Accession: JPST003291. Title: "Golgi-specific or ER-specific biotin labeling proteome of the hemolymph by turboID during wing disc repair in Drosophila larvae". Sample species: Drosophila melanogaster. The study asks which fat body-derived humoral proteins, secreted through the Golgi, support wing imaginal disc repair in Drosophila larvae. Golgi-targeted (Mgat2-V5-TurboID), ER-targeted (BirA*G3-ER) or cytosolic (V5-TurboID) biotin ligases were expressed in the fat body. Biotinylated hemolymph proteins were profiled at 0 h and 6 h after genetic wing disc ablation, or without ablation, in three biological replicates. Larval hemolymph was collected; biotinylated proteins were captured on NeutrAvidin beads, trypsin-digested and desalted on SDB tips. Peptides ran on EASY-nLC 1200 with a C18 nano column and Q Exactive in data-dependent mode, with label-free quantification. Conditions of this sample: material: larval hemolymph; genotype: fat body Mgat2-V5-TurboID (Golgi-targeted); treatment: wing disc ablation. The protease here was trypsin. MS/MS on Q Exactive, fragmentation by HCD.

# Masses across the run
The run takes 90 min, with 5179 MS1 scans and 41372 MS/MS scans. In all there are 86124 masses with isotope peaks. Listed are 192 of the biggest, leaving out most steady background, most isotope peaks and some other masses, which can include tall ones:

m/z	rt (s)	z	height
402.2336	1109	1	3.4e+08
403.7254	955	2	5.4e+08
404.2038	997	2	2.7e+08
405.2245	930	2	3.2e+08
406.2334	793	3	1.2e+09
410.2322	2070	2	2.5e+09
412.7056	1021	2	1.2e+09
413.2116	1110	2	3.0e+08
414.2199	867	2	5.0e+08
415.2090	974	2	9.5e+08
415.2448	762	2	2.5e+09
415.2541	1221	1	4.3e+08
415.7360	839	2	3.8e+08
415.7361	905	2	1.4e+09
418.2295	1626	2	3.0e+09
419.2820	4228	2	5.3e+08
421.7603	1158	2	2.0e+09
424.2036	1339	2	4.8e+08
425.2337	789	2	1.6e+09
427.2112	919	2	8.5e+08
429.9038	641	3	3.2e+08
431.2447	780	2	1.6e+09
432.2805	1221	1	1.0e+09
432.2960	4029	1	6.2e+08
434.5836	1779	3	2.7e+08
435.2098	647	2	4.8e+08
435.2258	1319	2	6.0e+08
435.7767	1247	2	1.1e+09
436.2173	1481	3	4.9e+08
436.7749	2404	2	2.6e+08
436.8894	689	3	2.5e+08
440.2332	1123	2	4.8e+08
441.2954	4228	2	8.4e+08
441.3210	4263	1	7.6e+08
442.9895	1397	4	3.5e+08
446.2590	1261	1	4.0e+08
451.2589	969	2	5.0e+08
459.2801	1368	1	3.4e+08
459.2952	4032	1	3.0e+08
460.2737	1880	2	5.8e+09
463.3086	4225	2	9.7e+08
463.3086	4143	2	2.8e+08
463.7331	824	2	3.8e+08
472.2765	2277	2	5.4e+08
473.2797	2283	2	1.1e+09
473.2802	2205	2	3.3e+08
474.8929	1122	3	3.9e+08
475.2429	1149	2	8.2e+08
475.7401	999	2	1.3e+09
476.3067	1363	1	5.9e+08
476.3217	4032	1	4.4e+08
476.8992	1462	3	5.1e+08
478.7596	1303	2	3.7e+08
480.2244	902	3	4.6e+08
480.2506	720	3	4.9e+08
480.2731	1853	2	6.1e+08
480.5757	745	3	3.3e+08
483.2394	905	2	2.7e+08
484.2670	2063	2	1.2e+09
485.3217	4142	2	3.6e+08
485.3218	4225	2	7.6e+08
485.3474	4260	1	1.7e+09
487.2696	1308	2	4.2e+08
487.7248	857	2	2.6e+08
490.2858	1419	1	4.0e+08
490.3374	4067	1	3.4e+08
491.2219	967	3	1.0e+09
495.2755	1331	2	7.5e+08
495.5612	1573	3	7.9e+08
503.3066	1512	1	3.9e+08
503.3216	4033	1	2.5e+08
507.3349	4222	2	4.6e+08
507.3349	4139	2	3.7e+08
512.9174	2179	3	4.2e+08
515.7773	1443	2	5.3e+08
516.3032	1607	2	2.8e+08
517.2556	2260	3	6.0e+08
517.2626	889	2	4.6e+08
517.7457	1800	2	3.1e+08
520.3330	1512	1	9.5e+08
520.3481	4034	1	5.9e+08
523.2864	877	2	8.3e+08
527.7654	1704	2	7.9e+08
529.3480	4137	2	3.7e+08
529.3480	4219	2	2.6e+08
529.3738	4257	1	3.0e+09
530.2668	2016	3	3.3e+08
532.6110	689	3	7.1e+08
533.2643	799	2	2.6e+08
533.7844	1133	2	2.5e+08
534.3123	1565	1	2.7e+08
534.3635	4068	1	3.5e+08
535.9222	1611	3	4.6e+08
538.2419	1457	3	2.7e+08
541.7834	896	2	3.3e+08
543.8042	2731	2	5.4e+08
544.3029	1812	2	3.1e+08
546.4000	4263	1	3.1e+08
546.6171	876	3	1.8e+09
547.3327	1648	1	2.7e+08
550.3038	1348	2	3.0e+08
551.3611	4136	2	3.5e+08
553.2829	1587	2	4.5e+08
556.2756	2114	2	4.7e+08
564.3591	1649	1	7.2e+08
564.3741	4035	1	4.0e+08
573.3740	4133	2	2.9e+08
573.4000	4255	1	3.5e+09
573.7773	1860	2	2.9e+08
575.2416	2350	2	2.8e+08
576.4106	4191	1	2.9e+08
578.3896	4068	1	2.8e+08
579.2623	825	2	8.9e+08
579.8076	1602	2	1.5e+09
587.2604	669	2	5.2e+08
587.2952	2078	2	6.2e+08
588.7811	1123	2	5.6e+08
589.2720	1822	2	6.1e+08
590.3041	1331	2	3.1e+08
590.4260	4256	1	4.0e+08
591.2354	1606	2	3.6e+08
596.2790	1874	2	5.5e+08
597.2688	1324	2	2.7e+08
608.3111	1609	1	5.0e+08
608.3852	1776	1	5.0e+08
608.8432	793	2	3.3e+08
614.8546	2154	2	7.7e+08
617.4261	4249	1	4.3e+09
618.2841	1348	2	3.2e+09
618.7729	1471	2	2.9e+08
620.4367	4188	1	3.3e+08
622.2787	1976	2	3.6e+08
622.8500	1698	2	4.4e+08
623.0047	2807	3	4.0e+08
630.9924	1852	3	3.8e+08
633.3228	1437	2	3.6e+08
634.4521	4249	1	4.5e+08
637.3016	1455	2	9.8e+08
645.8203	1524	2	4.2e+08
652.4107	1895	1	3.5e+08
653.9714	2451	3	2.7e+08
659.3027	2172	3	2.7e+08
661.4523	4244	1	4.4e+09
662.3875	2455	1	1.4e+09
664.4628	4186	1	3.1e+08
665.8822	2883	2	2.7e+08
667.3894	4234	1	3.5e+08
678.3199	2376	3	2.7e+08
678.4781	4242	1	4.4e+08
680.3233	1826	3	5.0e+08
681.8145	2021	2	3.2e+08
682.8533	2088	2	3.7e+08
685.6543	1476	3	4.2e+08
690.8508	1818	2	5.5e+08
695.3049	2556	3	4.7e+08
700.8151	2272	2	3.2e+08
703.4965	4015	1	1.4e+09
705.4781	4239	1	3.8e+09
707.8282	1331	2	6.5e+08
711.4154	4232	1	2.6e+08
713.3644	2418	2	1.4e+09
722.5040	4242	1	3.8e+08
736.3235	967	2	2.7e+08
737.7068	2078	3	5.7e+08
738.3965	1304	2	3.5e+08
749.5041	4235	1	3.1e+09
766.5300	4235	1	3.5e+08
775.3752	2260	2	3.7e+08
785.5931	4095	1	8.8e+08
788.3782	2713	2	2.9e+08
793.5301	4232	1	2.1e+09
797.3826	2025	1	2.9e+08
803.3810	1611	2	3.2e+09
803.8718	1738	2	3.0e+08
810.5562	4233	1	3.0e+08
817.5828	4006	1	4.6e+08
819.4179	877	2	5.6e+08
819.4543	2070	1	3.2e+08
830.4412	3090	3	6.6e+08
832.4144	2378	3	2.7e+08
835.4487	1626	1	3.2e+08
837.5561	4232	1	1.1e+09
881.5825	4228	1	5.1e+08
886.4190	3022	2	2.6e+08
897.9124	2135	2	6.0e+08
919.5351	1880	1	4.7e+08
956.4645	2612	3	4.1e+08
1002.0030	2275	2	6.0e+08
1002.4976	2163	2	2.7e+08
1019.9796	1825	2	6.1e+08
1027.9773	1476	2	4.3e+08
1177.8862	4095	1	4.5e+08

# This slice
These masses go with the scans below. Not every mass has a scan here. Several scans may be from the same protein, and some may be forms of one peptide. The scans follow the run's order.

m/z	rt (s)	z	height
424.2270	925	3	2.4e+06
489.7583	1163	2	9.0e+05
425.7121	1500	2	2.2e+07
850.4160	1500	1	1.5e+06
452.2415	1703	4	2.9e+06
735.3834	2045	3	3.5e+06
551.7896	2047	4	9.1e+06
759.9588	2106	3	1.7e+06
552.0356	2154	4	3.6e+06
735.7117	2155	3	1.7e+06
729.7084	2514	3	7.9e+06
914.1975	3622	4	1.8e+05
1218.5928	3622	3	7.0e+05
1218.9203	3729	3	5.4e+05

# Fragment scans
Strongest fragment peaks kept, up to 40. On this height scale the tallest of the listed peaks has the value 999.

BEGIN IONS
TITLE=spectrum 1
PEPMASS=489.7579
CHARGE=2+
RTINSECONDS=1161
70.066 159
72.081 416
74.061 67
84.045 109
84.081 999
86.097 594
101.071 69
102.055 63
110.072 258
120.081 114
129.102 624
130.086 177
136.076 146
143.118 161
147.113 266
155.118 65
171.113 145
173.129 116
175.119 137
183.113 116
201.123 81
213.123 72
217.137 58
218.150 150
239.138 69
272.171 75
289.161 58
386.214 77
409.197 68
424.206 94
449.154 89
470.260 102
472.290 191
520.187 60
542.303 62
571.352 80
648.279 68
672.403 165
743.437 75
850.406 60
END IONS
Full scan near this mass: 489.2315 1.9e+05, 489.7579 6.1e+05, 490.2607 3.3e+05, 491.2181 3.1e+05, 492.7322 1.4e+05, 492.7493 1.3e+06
Marked peaks: y1 +K = 147.113 | y2 +A = 218.150 | y8 = 850.406 | b6 = 648.279 | y1-H2O = 129.102 | y1-NH3 = 130.086 | y2-NH3 = 201.123 | b2-NH3 = 183.113 | int AC[+45.9877]DI = 449.154 | imm(K-NH3) = 84.081 | imm(L/I) = 86.097
Putative peptide: KAC[+45.9877]DIALAK
Reliability: strong
From: Apolipophorins (apolpp, Q9V496)

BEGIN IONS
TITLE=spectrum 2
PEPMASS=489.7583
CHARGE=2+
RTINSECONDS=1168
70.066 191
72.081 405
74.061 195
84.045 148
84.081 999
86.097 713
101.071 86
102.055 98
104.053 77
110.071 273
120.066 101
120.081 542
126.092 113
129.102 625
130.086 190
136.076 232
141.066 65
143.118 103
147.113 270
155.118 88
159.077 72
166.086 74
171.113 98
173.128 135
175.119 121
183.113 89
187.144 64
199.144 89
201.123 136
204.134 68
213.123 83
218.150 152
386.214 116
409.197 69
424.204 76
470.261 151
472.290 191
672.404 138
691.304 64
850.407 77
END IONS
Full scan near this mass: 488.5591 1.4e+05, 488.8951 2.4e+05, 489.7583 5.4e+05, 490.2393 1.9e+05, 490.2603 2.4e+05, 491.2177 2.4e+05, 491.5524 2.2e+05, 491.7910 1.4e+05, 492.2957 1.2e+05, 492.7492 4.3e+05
The same precursor as scan 1 and at about the same time. The peaks in common include that scan's y1, y2 and y8.
Marked peaks: y1 +K = 147.113 | y2 +A = 218.150 | y8 = 850.407 | y1-H2O = 129.102 | y1-NH3 = 130.086 | y2-NH3 = 201.123 | b2-NH3 = 183.113 | imm(K-NH3) = 84.081 | imm(L/I) = 86.097
Putative peptide: KAC[+45.9877]DIALAK
Reliability: strong
From: Apolipophorins (apolpp, Q9V496)

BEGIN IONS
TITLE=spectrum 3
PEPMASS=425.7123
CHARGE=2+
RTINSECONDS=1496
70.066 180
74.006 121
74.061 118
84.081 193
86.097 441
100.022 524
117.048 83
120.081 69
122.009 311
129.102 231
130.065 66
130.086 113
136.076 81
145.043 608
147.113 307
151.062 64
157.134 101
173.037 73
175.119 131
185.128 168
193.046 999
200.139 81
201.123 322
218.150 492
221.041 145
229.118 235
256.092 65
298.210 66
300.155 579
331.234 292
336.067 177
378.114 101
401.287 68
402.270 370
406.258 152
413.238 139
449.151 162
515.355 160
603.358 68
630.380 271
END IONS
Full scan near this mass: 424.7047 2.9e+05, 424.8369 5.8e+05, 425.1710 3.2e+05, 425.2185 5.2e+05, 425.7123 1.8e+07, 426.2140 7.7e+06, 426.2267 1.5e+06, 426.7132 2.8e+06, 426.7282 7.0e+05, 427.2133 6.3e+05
Marked peaks: y1 +K = 147.113 | y2 +A = 218.150 | y3 +L = 331.234 | y4 +A = 402.270 | y5 +I = 515.355 | y6 +D = 630.380 | b2 +AC[+45.9877] = 221.041 | b3 +D = 336.067 | b4 +I = 449.151 | y1-H2O = 129.102 | y1-NH3 = 130.086 | y2-H2O = 200.139 | y2-NH3 = 201.123 | a2 = 193.046 | int IA-CO = 157.134 | int IA = 185.128 | int DI = 229.118 | int IAL = 298.210 | int DIA = 300.155 | int C[+45.9877]DI = 378.114 | int DIAL = 413.238 | imm(K-NH3) = 84.081 | imm(L/I) = 86.097
Putative peptide: AC[+45.9877]DIALAK
Reliability: strong
From: Apolipophorins (apolpp, Q9V496)

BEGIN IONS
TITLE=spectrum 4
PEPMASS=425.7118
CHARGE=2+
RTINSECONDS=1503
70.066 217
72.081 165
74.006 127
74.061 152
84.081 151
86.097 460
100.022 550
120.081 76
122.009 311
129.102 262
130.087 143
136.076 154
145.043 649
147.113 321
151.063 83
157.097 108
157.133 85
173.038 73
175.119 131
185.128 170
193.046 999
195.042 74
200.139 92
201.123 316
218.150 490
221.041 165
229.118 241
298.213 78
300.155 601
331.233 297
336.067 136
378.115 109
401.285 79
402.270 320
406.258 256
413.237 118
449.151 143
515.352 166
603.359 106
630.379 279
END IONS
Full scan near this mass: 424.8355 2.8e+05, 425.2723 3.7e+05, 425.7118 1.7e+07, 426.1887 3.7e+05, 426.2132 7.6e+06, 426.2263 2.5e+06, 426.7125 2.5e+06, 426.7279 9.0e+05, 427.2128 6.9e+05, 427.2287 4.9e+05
Same precursor as scan 3 and at about the same time. Recurring here: that scan's b3, b4, y1, y2, y3, y4, y5 and y6.
Marked peaks: y1 +K = 147.113 | y2 +A = 218.150 | y3 +L = 331.233 | y4 +A = 402.270 | y5 +I = 515.352 | y6 +D = 630.379 | b2 +AC[+45.9877] = 221.041 | b3 +D = 336.067 | b4 +I = 449.151 | y1-H2O = 129.102 | y1-NH3 = 130.087 | y2-H2O = 200.139 | y2-NH3 = 201.123 | a2 = 193.046 | int IA-CO = 157.133 | int IA = 185.128 | int DI = 229.118 | int IAL = 298.213 | int DIA = 300.155 | int C[+45.9877]DI = 378.115 | int DIAL = 413.237 | imm(K-NH3) = 84.081 | imm(L/I) = 86.097
Putative peptide: AC[+45.9877]DIALAK
Reliability: strong
From: Apolipophorins (apolpp, Q9V496)

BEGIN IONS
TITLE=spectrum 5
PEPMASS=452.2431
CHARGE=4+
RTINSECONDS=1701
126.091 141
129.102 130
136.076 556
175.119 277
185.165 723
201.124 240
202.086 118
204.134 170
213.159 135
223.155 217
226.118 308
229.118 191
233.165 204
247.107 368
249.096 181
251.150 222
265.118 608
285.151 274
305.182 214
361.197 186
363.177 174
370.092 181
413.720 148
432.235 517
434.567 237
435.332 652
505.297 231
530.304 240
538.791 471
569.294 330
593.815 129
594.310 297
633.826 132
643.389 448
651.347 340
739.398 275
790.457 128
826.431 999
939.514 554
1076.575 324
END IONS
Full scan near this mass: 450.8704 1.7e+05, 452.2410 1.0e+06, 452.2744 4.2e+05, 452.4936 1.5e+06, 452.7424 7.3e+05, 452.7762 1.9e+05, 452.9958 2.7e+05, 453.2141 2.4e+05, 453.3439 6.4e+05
Marked peaks: y1 +R = 175.119 | y2 +W = 361.197 | y3 +A = 432.235 | y4 +H = 569.294 | y4^2 = 285.151 | y6 +GL = 739.398 | y7 +S = 826.431 | y7^2 = 413.720 | y8 +L = 939.514 | y9 +H = 1076.575 | y9^2 = 538.791 | y11^2 +PQ = 651.347 | y11^3 = 434.567 | b2 +LV = 213.159 | y10-H2O^2 = 593.815 | y10-NH3^2 = 594.310 | a2 = 185.165 | int LS = 201.124 | int HL-CO = 223.155 | int PQ = 226.118 | int VE = 229.118 | int HL = 251.150 | int PQH = 363.177 | imm(Y) = 136.076
Putative peptide: LVEYPQHLSGLHAWR
Reliability: very strong
From: Apolipophorins (apolpp, Q9V496)

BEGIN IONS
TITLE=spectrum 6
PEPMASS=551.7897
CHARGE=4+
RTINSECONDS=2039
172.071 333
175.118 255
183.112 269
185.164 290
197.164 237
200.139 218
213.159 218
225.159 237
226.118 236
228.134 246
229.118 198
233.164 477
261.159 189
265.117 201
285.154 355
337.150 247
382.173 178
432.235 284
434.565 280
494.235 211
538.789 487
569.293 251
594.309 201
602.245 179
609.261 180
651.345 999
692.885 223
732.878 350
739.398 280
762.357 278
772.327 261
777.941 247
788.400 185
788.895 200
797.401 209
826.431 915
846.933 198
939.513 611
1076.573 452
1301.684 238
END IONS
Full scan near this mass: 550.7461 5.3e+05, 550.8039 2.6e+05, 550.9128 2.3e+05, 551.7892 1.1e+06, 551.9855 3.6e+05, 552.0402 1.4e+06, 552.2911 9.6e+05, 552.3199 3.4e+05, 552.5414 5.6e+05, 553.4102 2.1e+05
Compared with scan 5, this peptide measures about 398.19 Da heavier. Recurring here: scan 5's y4, y6, y7, y8, y9, y9^2, y11^2 and y11^3.
Marked peaks: y1 +R = 175.118 | y3 +AW = 432.235 | y4 +H = 569.293 | y6 +GL = 739.398 | y7 +S = 826.431 | y8 +L = 939.513 | y9 +H = 1076.573 | y9^2 = 538.789 | y11 +PQ = 1301.684 | y11^2 = 651.345 | y11^3 = 434.565 | y12^2 +Y = 732.878 | y13^2 +E = 797.401 | y14^2 +V = 846.933 | b2 +LN = 228.134 | b3 +G = 285.154 | y10-NH3^2 = 594.309 | y13-H2O^2 = 788.400 | b4-NH3 = 382.173 | a2 = 200.139 | int NG = 172.071 | int LV-CO = 185.164 | int LV = 213.159 | int PQ = 226.118 | int VE = 229.118 | y13-H2O^2 iso1 = 788.895
Putative peptide: LNGNLVEYPQHLSGLHAWR
Reliability: very strong
From: Apolipophorins (apolpp, Q9V496)

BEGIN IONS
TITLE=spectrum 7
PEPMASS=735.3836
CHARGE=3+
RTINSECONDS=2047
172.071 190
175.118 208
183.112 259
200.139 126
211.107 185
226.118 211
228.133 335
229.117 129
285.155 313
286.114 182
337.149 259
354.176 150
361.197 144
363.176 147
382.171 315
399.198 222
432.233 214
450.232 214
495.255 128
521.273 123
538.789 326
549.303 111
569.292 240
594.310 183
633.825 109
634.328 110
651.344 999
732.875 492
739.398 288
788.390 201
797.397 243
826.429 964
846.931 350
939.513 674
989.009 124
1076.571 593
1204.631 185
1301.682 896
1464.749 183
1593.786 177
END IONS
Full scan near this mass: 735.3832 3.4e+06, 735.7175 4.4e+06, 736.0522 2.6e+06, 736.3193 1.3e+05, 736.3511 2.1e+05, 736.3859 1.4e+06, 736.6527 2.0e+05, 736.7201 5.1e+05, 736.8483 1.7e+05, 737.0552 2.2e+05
Same neutral mass as scan 6, at another charge and at about the same time. Shared peaks include scan 6's y8, y9, y9^2, y11, y11^2, y12^2, y13^2 and y14^2.
Marked peaks: y1 +R = 175.118 | y2 +W = 361.197 | y3 +A = 432.233 | y4 +H = 569.292 | y6 +GL = 739.398 | y7 +S = 826.429 | y8 +L = 939.513 | y9 +H = 1076.571 | y9^2 = 538.789 | y10 +Q = 1204.631 | y11 +P = 1301.682 | y11^2 = 651.344 | y12 +Y = 1464.749 | y12^2 = 732.875 | y13 +E = 1593.786 | y13^2 = 797.397 | y14^2 +V = 846.931 | y17^2 +GNL = 989.009 | b2 +LN = 228.133 | b3 +G = 285.155 | b4 +N = 399.198 | y10-NH3^2 = 594.310 | y13-H2O^2 = 788.390 | b2-NH3 = 211.107 | b4-NH3 = 382.171 | b5-NH3 = 495.255 | a2 = 200.139 | int NG = 172.071 | int PQ = 226.118 | int VE = 229.117 | int NGN = 286.114 | int PQH = 363.176
Putative peptide: LNGNLVEYPQHLSGLHAWR
Reliability: very strong
From: Apolipophorins (apolpp, Q9V496)

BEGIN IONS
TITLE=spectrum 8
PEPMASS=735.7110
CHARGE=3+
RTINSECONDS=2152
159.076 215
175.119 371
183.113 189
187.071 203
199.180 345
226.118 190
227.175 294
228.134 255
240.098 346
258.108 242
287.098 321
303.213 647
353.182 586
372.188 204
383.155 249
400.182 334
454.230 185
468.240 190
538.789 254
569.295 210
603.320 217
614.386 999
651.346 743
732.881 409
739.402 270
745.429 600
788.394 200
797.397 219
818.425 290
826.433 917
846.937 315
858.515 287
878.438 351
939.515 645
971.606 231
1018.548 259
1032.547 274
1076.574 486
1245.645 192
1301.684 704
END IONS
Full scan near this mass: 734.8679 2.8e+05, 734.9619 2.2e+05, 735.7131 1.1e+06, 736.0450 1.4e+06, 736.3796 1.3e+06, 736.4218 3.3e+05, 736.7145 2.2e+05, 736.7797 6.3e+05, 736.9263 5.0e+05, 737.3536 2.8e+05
Against scan 6, the neutral mass is about 0.98 Da heavier. Recurring here: that scan's y8, y9, y9^2, y11, y11^2, y12^2, y13^2 and y14^2.
Marked peaks: y1 +R = 175.119 | y4 +HAW = 569.295 | y6 +GL = 739.402 | y7 +S = 826.433 | y8 +L = 939.515 | y9 +H = 1076.574 | y9^2 = 538.789 | y11 +PQ = 1301.684 | y11^2 = 651.346 | y12^2 +Y = 732.881 | y13^2 +E = 797.397 | y14^2 +V = 846.937 | b2 +LN = 228.134 | b4 +GN(deam) = 400.182 | y13-H2O^2 = 788.394 | b4-NH3 = 383.155 | b16-H2O^2 = 878.438 | a4 = 372.188 | int PQ = 226.118 | int NGN(deam) = 287.098
Putative peptide: LNGN(deam)LVEYPQHLSGLHAWR
Reliability: weak
Alternative assignments: LN(deam)GNLVEYPQHLSGLHAWR [weak]
These differ only in where the modification sits.
From: Apolipophorins (apolpp, Q9V496)

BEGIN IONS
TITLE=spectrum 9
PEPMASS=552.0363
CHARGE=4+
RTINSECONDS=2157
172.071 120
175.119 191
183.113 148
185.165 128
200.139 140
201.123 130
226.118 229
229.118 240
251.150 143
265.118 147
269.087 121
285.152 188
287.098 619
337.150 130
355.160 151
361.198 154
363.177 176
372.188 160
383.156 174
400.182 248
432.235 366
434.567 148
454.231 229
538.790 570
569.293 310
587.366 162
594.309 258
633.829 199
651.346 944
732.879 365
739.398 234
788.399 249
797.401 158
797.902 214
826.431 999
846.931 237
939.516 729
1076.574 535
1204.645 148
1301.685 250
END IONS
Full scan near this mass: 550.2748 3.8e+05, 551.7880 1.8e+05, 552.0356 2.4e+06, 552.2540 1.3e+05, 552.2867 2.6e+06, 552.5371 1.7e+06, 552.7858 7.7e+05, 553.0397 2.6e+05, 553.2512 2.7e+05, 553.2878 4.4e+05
Compared with scan 6, this peptide measures about 0.99 Da heavier. Shared peaks include scan 6's y9, y9^2, y11, y11^2, y11^3, y12^2, y13^2 and y14^2. Moved by the same mass: scan 6's b2 to 229.118.
Marked peaks: y1 +R = 175.119 | y2 +W = 361.198 | y3 +A = 432.235 | y4 +H = 569.293 | y4^2 = 285.152 | y6 +GL = 739.398 | y7 +S = 826.431 | y8 +L = 939.516 | y9 +H = 1076.574 | y9^2 = 538.790 | y11 +PQ = 1301.685 | y11^2 = 651.346 | y11^3 = 434.567 | y12^2 +Y = 732.879 | y13^2 +E = 797.401 | y14^2 +V = 846.931 | b2 +LN(deam) = 229.118 | b4 +GN = 400.182 | y10-NH3^2 = 594.309 | y13-H2O^2 = 788.399 | b4-NH3 = 383.156 | a2 = 201.123 | a4 = 372.188 | int GN = 172.071 | int PQ = 226.118 | int HL = 251.150 | int N(deam)GN = 287.098 | int PQH = 363.177 | y13^2 iso1 = 797.902
Putative peptide: LN(deam)GNLVEYPQHLSGLHAWR
Reliability: very strong
From: Apolipophorins (apolpp, Q9V496)

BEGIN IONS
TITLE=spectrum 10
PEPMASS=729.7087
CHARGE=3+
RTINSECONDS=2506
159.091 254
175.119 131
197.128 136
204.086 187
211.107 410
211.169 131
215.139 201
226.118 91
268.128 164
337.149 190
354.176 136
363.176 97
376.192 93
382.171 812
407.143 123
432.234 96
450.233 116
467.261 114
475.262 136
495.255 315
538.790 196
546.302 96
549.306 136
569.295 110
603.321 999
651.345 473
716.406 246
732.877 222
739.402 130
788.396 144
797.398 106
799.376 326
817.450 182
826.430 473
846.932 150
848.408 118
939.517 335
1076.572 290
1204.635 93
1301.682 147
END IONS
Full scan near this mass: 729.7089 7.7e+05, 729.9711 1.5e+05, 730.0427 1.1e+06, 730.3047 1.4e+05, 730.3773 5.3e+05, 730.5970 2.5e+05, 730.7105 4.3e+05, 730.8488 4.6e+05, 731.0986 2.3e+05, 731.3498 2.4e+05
Relative to scan 7, this peptide measures about 17.02 Da lighter. Shared peaks include scan 7's y9, y9^2, y10, y11, y11^2, y12^2, y13^2 and y14^2. Moved by the same mass: that scan's b2 to 211.107, b3 to 268.128, b4 to 382.171.
Marked peaks: y1 +R = 175.119 | y3 +AW = 432.234 | y4 +H = 569.295 | y6 +GL = 739.402 | y7 +S = 826.430 | y8 +L = 939.517 | y9 +H = 1076.572 | y9^2 = 538.790 | y10 +Q = 1204.635 | y11 +P = 1301.682 | y11^2 = 651.345 | y12^2 +Y = 732.877 | y13^2 +E = 797.398 | y14^2 +V = 846.932 | b2 +LN(-nh3) = 211.107 | b3 +G = 268.128 | b4 +N = 382.171 | b5 +L = 495.255 | y13-H2O^2 = 788.396 | a4 = 354.176 | a5 = 467.261 | int PQ = 226.118 | int PQH = 363.176 | imm(W) = 159.091
Putative peptide: LN(-nh3)GNLVEYPQHLSGLHAWR
Reliability: moderate
From: Apolipophorins (apolpp, Q9V496), if the peptide is right

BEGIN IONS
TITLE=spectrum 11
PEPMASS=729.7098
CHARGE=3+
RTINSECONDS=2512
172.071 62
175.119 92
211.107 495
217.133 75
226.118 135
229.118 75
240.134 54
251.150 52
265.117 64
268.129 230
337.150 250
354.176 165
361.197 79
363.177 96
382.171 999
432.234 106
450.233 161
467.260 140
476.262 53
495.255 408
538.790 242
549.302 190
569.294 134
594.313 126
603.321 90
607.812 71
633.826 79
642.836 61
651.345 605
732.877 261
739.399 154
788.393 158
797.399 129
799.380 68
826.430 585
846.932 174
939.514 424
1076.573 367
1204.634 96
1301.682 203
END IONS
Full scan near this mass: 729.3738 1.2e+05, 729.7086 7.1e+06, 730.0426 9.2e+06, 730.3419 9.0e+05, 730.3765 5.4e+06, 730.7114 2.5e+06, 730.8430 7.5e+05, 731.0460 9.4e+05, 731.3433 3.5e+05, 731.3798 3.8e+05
Against scan 7, this peptide measures about 17.02 Da lighter. Recurring here: scan 7's y9, y9^2, y10, y11, y11^2, y12^2, y13^2 and y14^2. Moved by the same mass: scan 7's b2 to 211.107, b3 to 268.129, b4 to 382.171.
Marked peaks: y1 +R = 175.119 | y2 +W = 361.197 | y3 +A = 432.234 | y4 +H = 569.294 | y6 +GL = 739.399 | y7 +S = 826.430 | y8 +L = 939.514 | y9 +H = 1076.573 | y9^2 = 538.790 | y10 +Q = 1204.634 | y11 +P = 1301.682 | y11^2 = 651.345 | y12^2 +Y = 732.877 | y13^2 +E = 797.399 | y14^2 +V = 846.932 | b2 +LN(-nh3) = 211.107 | b3 +G = 268.129 | b4 +N = 382.171 | b5 +L = 495.255 | y11-NH3^2 = 642.836 | y13-H2O^2 = 788.393 | a3 = 240.134 | a4 = 354.176 | a5 = 467.260 | int GN = 172.071 | int PQ = 226.118 | int VE = 229.118 | int HL = 251.150 | int PQH = 363.177 | int PQHL = 476.262
Putative peptide: LN(-nh3)GNLVEYPQHLSGLHAWR
Reliability: moderate
From: Apolipophorins (apolpp, Q9V496), if the peptide is right

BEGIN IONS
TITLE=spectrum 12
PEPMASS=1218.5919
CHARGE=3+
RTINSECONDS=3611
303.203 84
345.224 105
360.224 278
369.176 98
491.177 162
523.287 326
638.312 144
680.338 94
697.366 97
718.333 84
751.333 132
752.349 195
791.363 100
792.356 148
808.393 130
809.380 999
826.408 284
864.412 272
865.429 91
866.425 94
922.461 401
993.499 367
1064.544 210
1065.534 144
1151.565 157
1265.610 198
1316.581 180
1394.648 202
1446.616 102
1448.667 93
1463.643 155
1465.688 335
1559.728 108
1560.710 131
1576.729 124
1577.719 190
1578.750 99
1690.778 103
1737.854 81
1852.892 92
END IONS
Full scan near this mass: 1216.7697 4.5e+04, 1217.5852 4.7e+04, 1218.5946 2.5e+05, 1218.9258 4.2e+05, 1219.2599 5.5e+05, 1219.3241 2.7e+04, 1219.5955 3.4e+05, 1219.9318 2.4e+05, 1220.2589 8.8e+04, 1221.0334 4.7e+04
Marked peaks: y3 +VGK = 303.203 | y4 +G = 360.224 | y5 +Y = 523.287 | y6 +D = 638.312 | y7 +N = 752.349 | y8 +G = 809.380 | y9 +L = 922.461 | y10 +A = 993.499 | y11 +A = 1064.544 | y12 +S = 1151.565 | y13 +N = 1265.610 | y14 +E = 1394.648 | y15 +A = 1465.688 | y16 +L = 1578.750 | b8 = 697.366 | b9 +E = 826.408 | b13 = 1316.581 | b14 +F = 1463.643 | b15 +L = 1576.729 | y8-H2O = 791.363 | y8-NH3 = 792.356 | y15-NH3 = 1448.667 | b8-NH3 = 680.338 | b9-H2O = 808.393 | b14-NH3 = 1446.616 | int PYDD = 491.177 | int PYDDFL = 751.333 | b15 iso1 = 1577.719
Putative peptide: GLLGNGNAEPYDDFLLIDGTLAENSAALGNDYGVGK
Reliability: very strong
From: Apolipophorins (apolpp, Q9V496)

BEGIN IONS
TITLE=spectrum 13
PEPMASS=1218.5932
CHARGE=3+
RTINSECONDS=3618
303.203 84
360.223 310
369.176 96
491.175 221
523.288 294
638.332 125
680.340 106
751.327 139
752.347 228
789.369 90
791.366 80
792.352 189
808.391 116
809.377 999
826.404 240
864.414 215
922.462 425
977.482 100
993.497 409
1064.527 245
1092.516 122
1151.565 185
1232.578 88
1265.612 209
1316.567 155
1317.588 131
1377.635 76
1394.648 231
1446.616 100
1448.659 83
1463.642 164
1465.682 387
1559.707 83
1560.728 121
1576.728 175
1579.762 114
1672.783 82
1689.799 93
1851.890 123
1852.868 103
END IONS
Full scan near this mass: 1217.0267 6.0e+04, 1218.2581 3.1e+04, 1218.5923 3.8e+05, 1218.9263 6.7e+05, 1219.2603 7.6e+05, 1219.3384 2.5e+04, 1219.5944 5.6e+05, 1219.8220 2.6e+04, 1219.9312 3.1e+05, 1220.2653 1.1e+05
Same precursor as scan 12 and at about the same time. Recurring here: scan 12's y8, y9, y10, y11, y12, y13, y14 and y15.
Marked peaks: y3 +VGK = 303.203 | y4 +G = 360.223 | y5 +Y = 523.288 | y7 +ND = 752.347 | y8 +G = 809.377 | y9 +L = 922.462 | y10 +A = 993.497 | y11 +A = 1064.527 | y12 +S = 1151.565 | y13 +N = 1265.612 | y14 +E = 1394.648 | y15 +A = 1465.682 | y19 = 1851.890 | b9 = 826.404 | b13 = 1316.567 | b14 +F = 1463.642 | b15 +L = 1576.728 | b16 +L = 1689.799 | y8-H2O = 791.366 | y8-NH3 = 792.352 | y14-NH3 = 1377.635 | y15-NH3 = 1448.659 | b8-NH3 = 680.340 | b9-H2O = 808.391 | b14-NH3 = 1446.616 | b15-NH3 = 1559.707 | b16-NH3 = 1672.783 | int PYDD = 491.175 | int PYDDFL = 751.327
Putative peptide: GLLGNGNAEPYDDFLLIDGTLAENSAALGNDYGVGK
Reliability: very strong
From: Apolipophorins (apolpp, Q9V496)

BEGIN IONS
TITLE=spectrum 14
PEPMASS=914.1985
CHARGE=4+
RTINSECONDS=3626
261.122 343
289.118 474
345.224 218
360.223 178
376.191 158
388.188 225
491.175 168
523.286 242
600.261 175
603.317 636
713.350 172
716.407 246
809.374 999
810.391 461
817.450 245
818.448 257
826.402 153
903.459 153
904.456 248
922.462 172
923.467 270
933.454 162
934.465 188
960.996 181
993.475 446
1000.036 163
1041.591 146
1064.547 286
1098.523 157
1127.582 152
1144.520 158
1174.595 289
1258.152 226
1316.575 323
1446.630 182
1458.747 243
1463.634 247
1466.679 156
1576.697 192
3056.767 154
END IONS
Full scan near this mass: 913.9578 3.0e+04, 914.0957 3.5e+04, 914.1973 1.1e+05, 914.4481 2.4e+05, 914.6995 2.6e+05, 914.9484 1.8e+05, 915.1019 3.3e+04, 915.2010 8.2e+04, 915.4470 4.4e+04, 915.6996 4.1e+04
Same neutral mass as scan 13, in a different charge state and at about the same time. The peaks in common include scan 13's b9, b13, b14, y4, y5, y8, y9 and y11.
Marked peaks: y4 = 360.223 | y5 +Y = 523.286 | y8 +GND = 809.374 | y9 +L = 922.462 | y11 +AA = 1064.547 | b9 = 826.402 | b10 +P = 923.467 | b13 +YDD = 1316.575 | b14 +F = 1463.634 | y9-H2O = 904.456 | b14-NH3 = 1446.630 | int PYDD = 491.175
Putative peptide: GLLGNGNAEPYDDFLLIDGTLAENSAALGNDYGVGK
Reliability: strong
From: Apolipophorins (apolpp, Q9V496)

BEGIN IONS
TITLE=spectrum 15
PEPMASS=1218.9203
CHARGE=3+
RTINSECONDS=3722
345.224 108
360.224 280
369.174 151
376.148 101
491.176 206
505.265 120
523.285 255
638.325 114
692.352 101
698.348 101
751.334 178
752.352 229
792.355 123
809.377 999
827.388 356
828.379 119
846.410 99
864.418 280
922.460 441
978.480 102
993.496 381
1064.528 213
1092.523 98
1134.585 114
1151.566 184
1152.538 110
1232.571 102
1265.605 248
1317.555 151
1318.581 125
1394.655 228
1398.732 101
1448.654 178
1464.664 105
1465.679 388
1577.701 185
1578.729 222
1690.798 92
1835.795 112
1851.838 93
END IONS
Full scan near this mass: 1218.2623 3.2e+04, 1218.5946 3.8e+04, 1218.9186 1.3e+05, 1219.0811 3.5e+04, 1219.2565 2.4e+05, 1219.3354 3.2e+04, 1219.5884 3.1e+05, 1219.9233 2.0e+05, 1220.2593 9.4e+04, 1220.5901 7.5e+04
Against scan 14, this peptide measures about 0.97 Da heavier. The peaks in common include scan 14's y4, y5, y8, y9 and y11. Moved by the same mass: scan 14's b9 to 827.388, b13 to 1317.555.
Marked peaks: y4 = 360.224 | y5 +Y = 523.285 | y6 +D = 638.325 | y7 +N = 752.352 | y8 +G = 809.377 | y9 +L = 922.460 | y10 +A = 993.496 | y11 +A = 1064.528 | y12 +S = 1151.566 | y13 +N = 1265.605 | y14 +E = 1394.655 | y15 +A = 1465.679 | y19 = 1851.838 | b8 = 698.348 | b9 +E = 827.388 | b13 = 1317.555 | b15 +FL = 1577.701 | b16 +L = 1690.798 | y8-NH3 = 792.355 | y15-NH3 = 1448.654 | int PYD = 376.148 | int PYDD = 491.176
Putative peptide: GLLGN(deam)GNAEPYDDFLLIDGTLAENSAALGNDYGVGK
Reliability: moderate
Alternative assignments: GLLGNGN(deam)AEPYDDFLLIDGTLAENSAALGNDYGVGK [very weak]
These differ only in where the modification sits.
From: Apolipophorins (apolpp, Q9V496)

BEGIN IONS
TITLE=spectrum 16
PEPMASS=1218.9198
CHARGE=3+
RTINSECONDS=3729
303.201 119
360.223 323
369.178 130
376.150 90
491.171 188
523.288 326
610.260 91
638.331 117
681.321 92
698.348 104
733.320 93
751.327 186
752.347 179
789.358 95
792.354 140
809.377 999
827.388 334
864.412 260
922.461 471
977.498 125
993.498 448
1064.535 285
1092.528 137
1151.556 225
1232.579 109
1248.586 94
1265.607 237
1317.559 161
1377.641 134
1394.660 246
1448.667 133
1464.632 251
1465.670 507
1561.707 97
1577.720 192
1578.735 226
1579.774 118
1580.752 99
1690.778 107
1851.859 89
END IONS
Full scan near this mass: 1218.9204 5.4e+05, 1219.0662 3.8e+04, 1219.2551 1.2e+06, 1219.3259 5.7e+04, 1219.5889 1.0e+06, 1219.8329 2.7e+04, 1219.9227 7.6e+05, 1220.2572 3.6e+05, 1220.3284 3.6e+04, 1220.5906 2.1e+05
Against scan 14, the neutral mass is about 0.97 Da heavier. The peaks in common include scan 14's y4, y5, y8, y9 and y11. Shifted by that mass: scan 14's b9 to 827.388, b13 to 1317.559, b14 to 1464.632.
Marked peaks: y3 +VGK = 303.201 | y4 +G = 360.223 | y5 +Y = 523.288 | y7 +ND = 752.347 | y8 +G = 809.377 | y9 +L = 922.461 | y10 +A = 993.498 | y11 +A = 1064.535 | y12 +S = 1151.556 | y13 +N = 1265.607 | y14 +E = 1394.660 | y15 +A = 1465.670 | y19 = 1851.859 | b8 = 698.348 | b9 +E = 827.388 | b13 = 1317.559 | b14 +F = 1464.632 | b15 +L = 1577.720 | b16 +L = 1690.778 | y8-NH3 = 792.354 | y13-NH3 = 1248.586 | y14-NH3 = 1377.641 | y15-NH3 = 1448.667 | b8-NH3 = 681.321 | int PYD = 376.150 | int PYDDFL = 751.327 | b15 iso1 = 1578.735
Putative peptide: GLLGN(deam)GNAEPYDDFLLIDGTLAENSAALGNDYGVGK
Reliability: moderate
Alternative assignments: GLLGNGN(deam)AEPYDDFLLIDGTLAENSAALGNDYGVGK [very weak]
These differ only in where the modification sits.
From: Apolipophorins (apolpp, Q9V496)

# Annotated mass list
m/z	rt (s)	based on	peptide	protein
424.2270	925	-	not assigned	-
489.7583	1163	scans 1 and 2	KAC[+45.9877]DIALAK	apolpp
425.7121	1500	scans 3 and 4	AC[+45.9877]DIALAK	apolpp
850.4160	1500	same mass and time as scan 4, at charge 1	AC[+45.9877]DIALAK	apolpp
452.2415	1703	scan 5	LVEYPQHLSGLHAWR	apolpp
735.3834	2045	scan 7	LNGNLVEYPQHLSGLHAWR	apolpp
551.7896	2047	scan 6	LNGNLVEYPQHLSGLHAWR	apolpp
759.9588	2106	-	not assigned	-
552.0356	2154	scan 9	LN(deam)GNLVEYPQHLSGLHAWR	apolpp
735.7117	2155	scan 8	LNGN(deam)LVEYPQHLSGLHAWR (site uncertain)	apolpp
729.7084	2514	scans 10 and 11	LN(-nh3)GNLVEYPQHLSGLHAWR (uncertain)	apolpp, if the peptide is right
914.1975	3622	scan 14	GLLGNGNAEPYDDFLLIDGTLAENSAALGNDYGVGK	apolpp
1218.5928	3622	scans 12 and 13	GLLGNGNAEPYDDFLLIDGTLAENSAALGNDYGVGK	apolpp
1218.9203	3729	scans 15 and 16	GLLGN(deam)GNAEPYDDFLLIDGTLAENSAALGNDYGVGK (site uncertain)	apolpp

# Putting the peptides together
- Scans 1, 2, 3, 4, 5, 6, 7, 8, 9, 12, 13, 14, 15 and 16: 5 peptides of Apolipophorins (apolpp, Q9V496). These scans cover residues 2857-2875, 2913-2948 and 2992-3000 of its 3351 residues. Scans 10 and 11 may belong here too.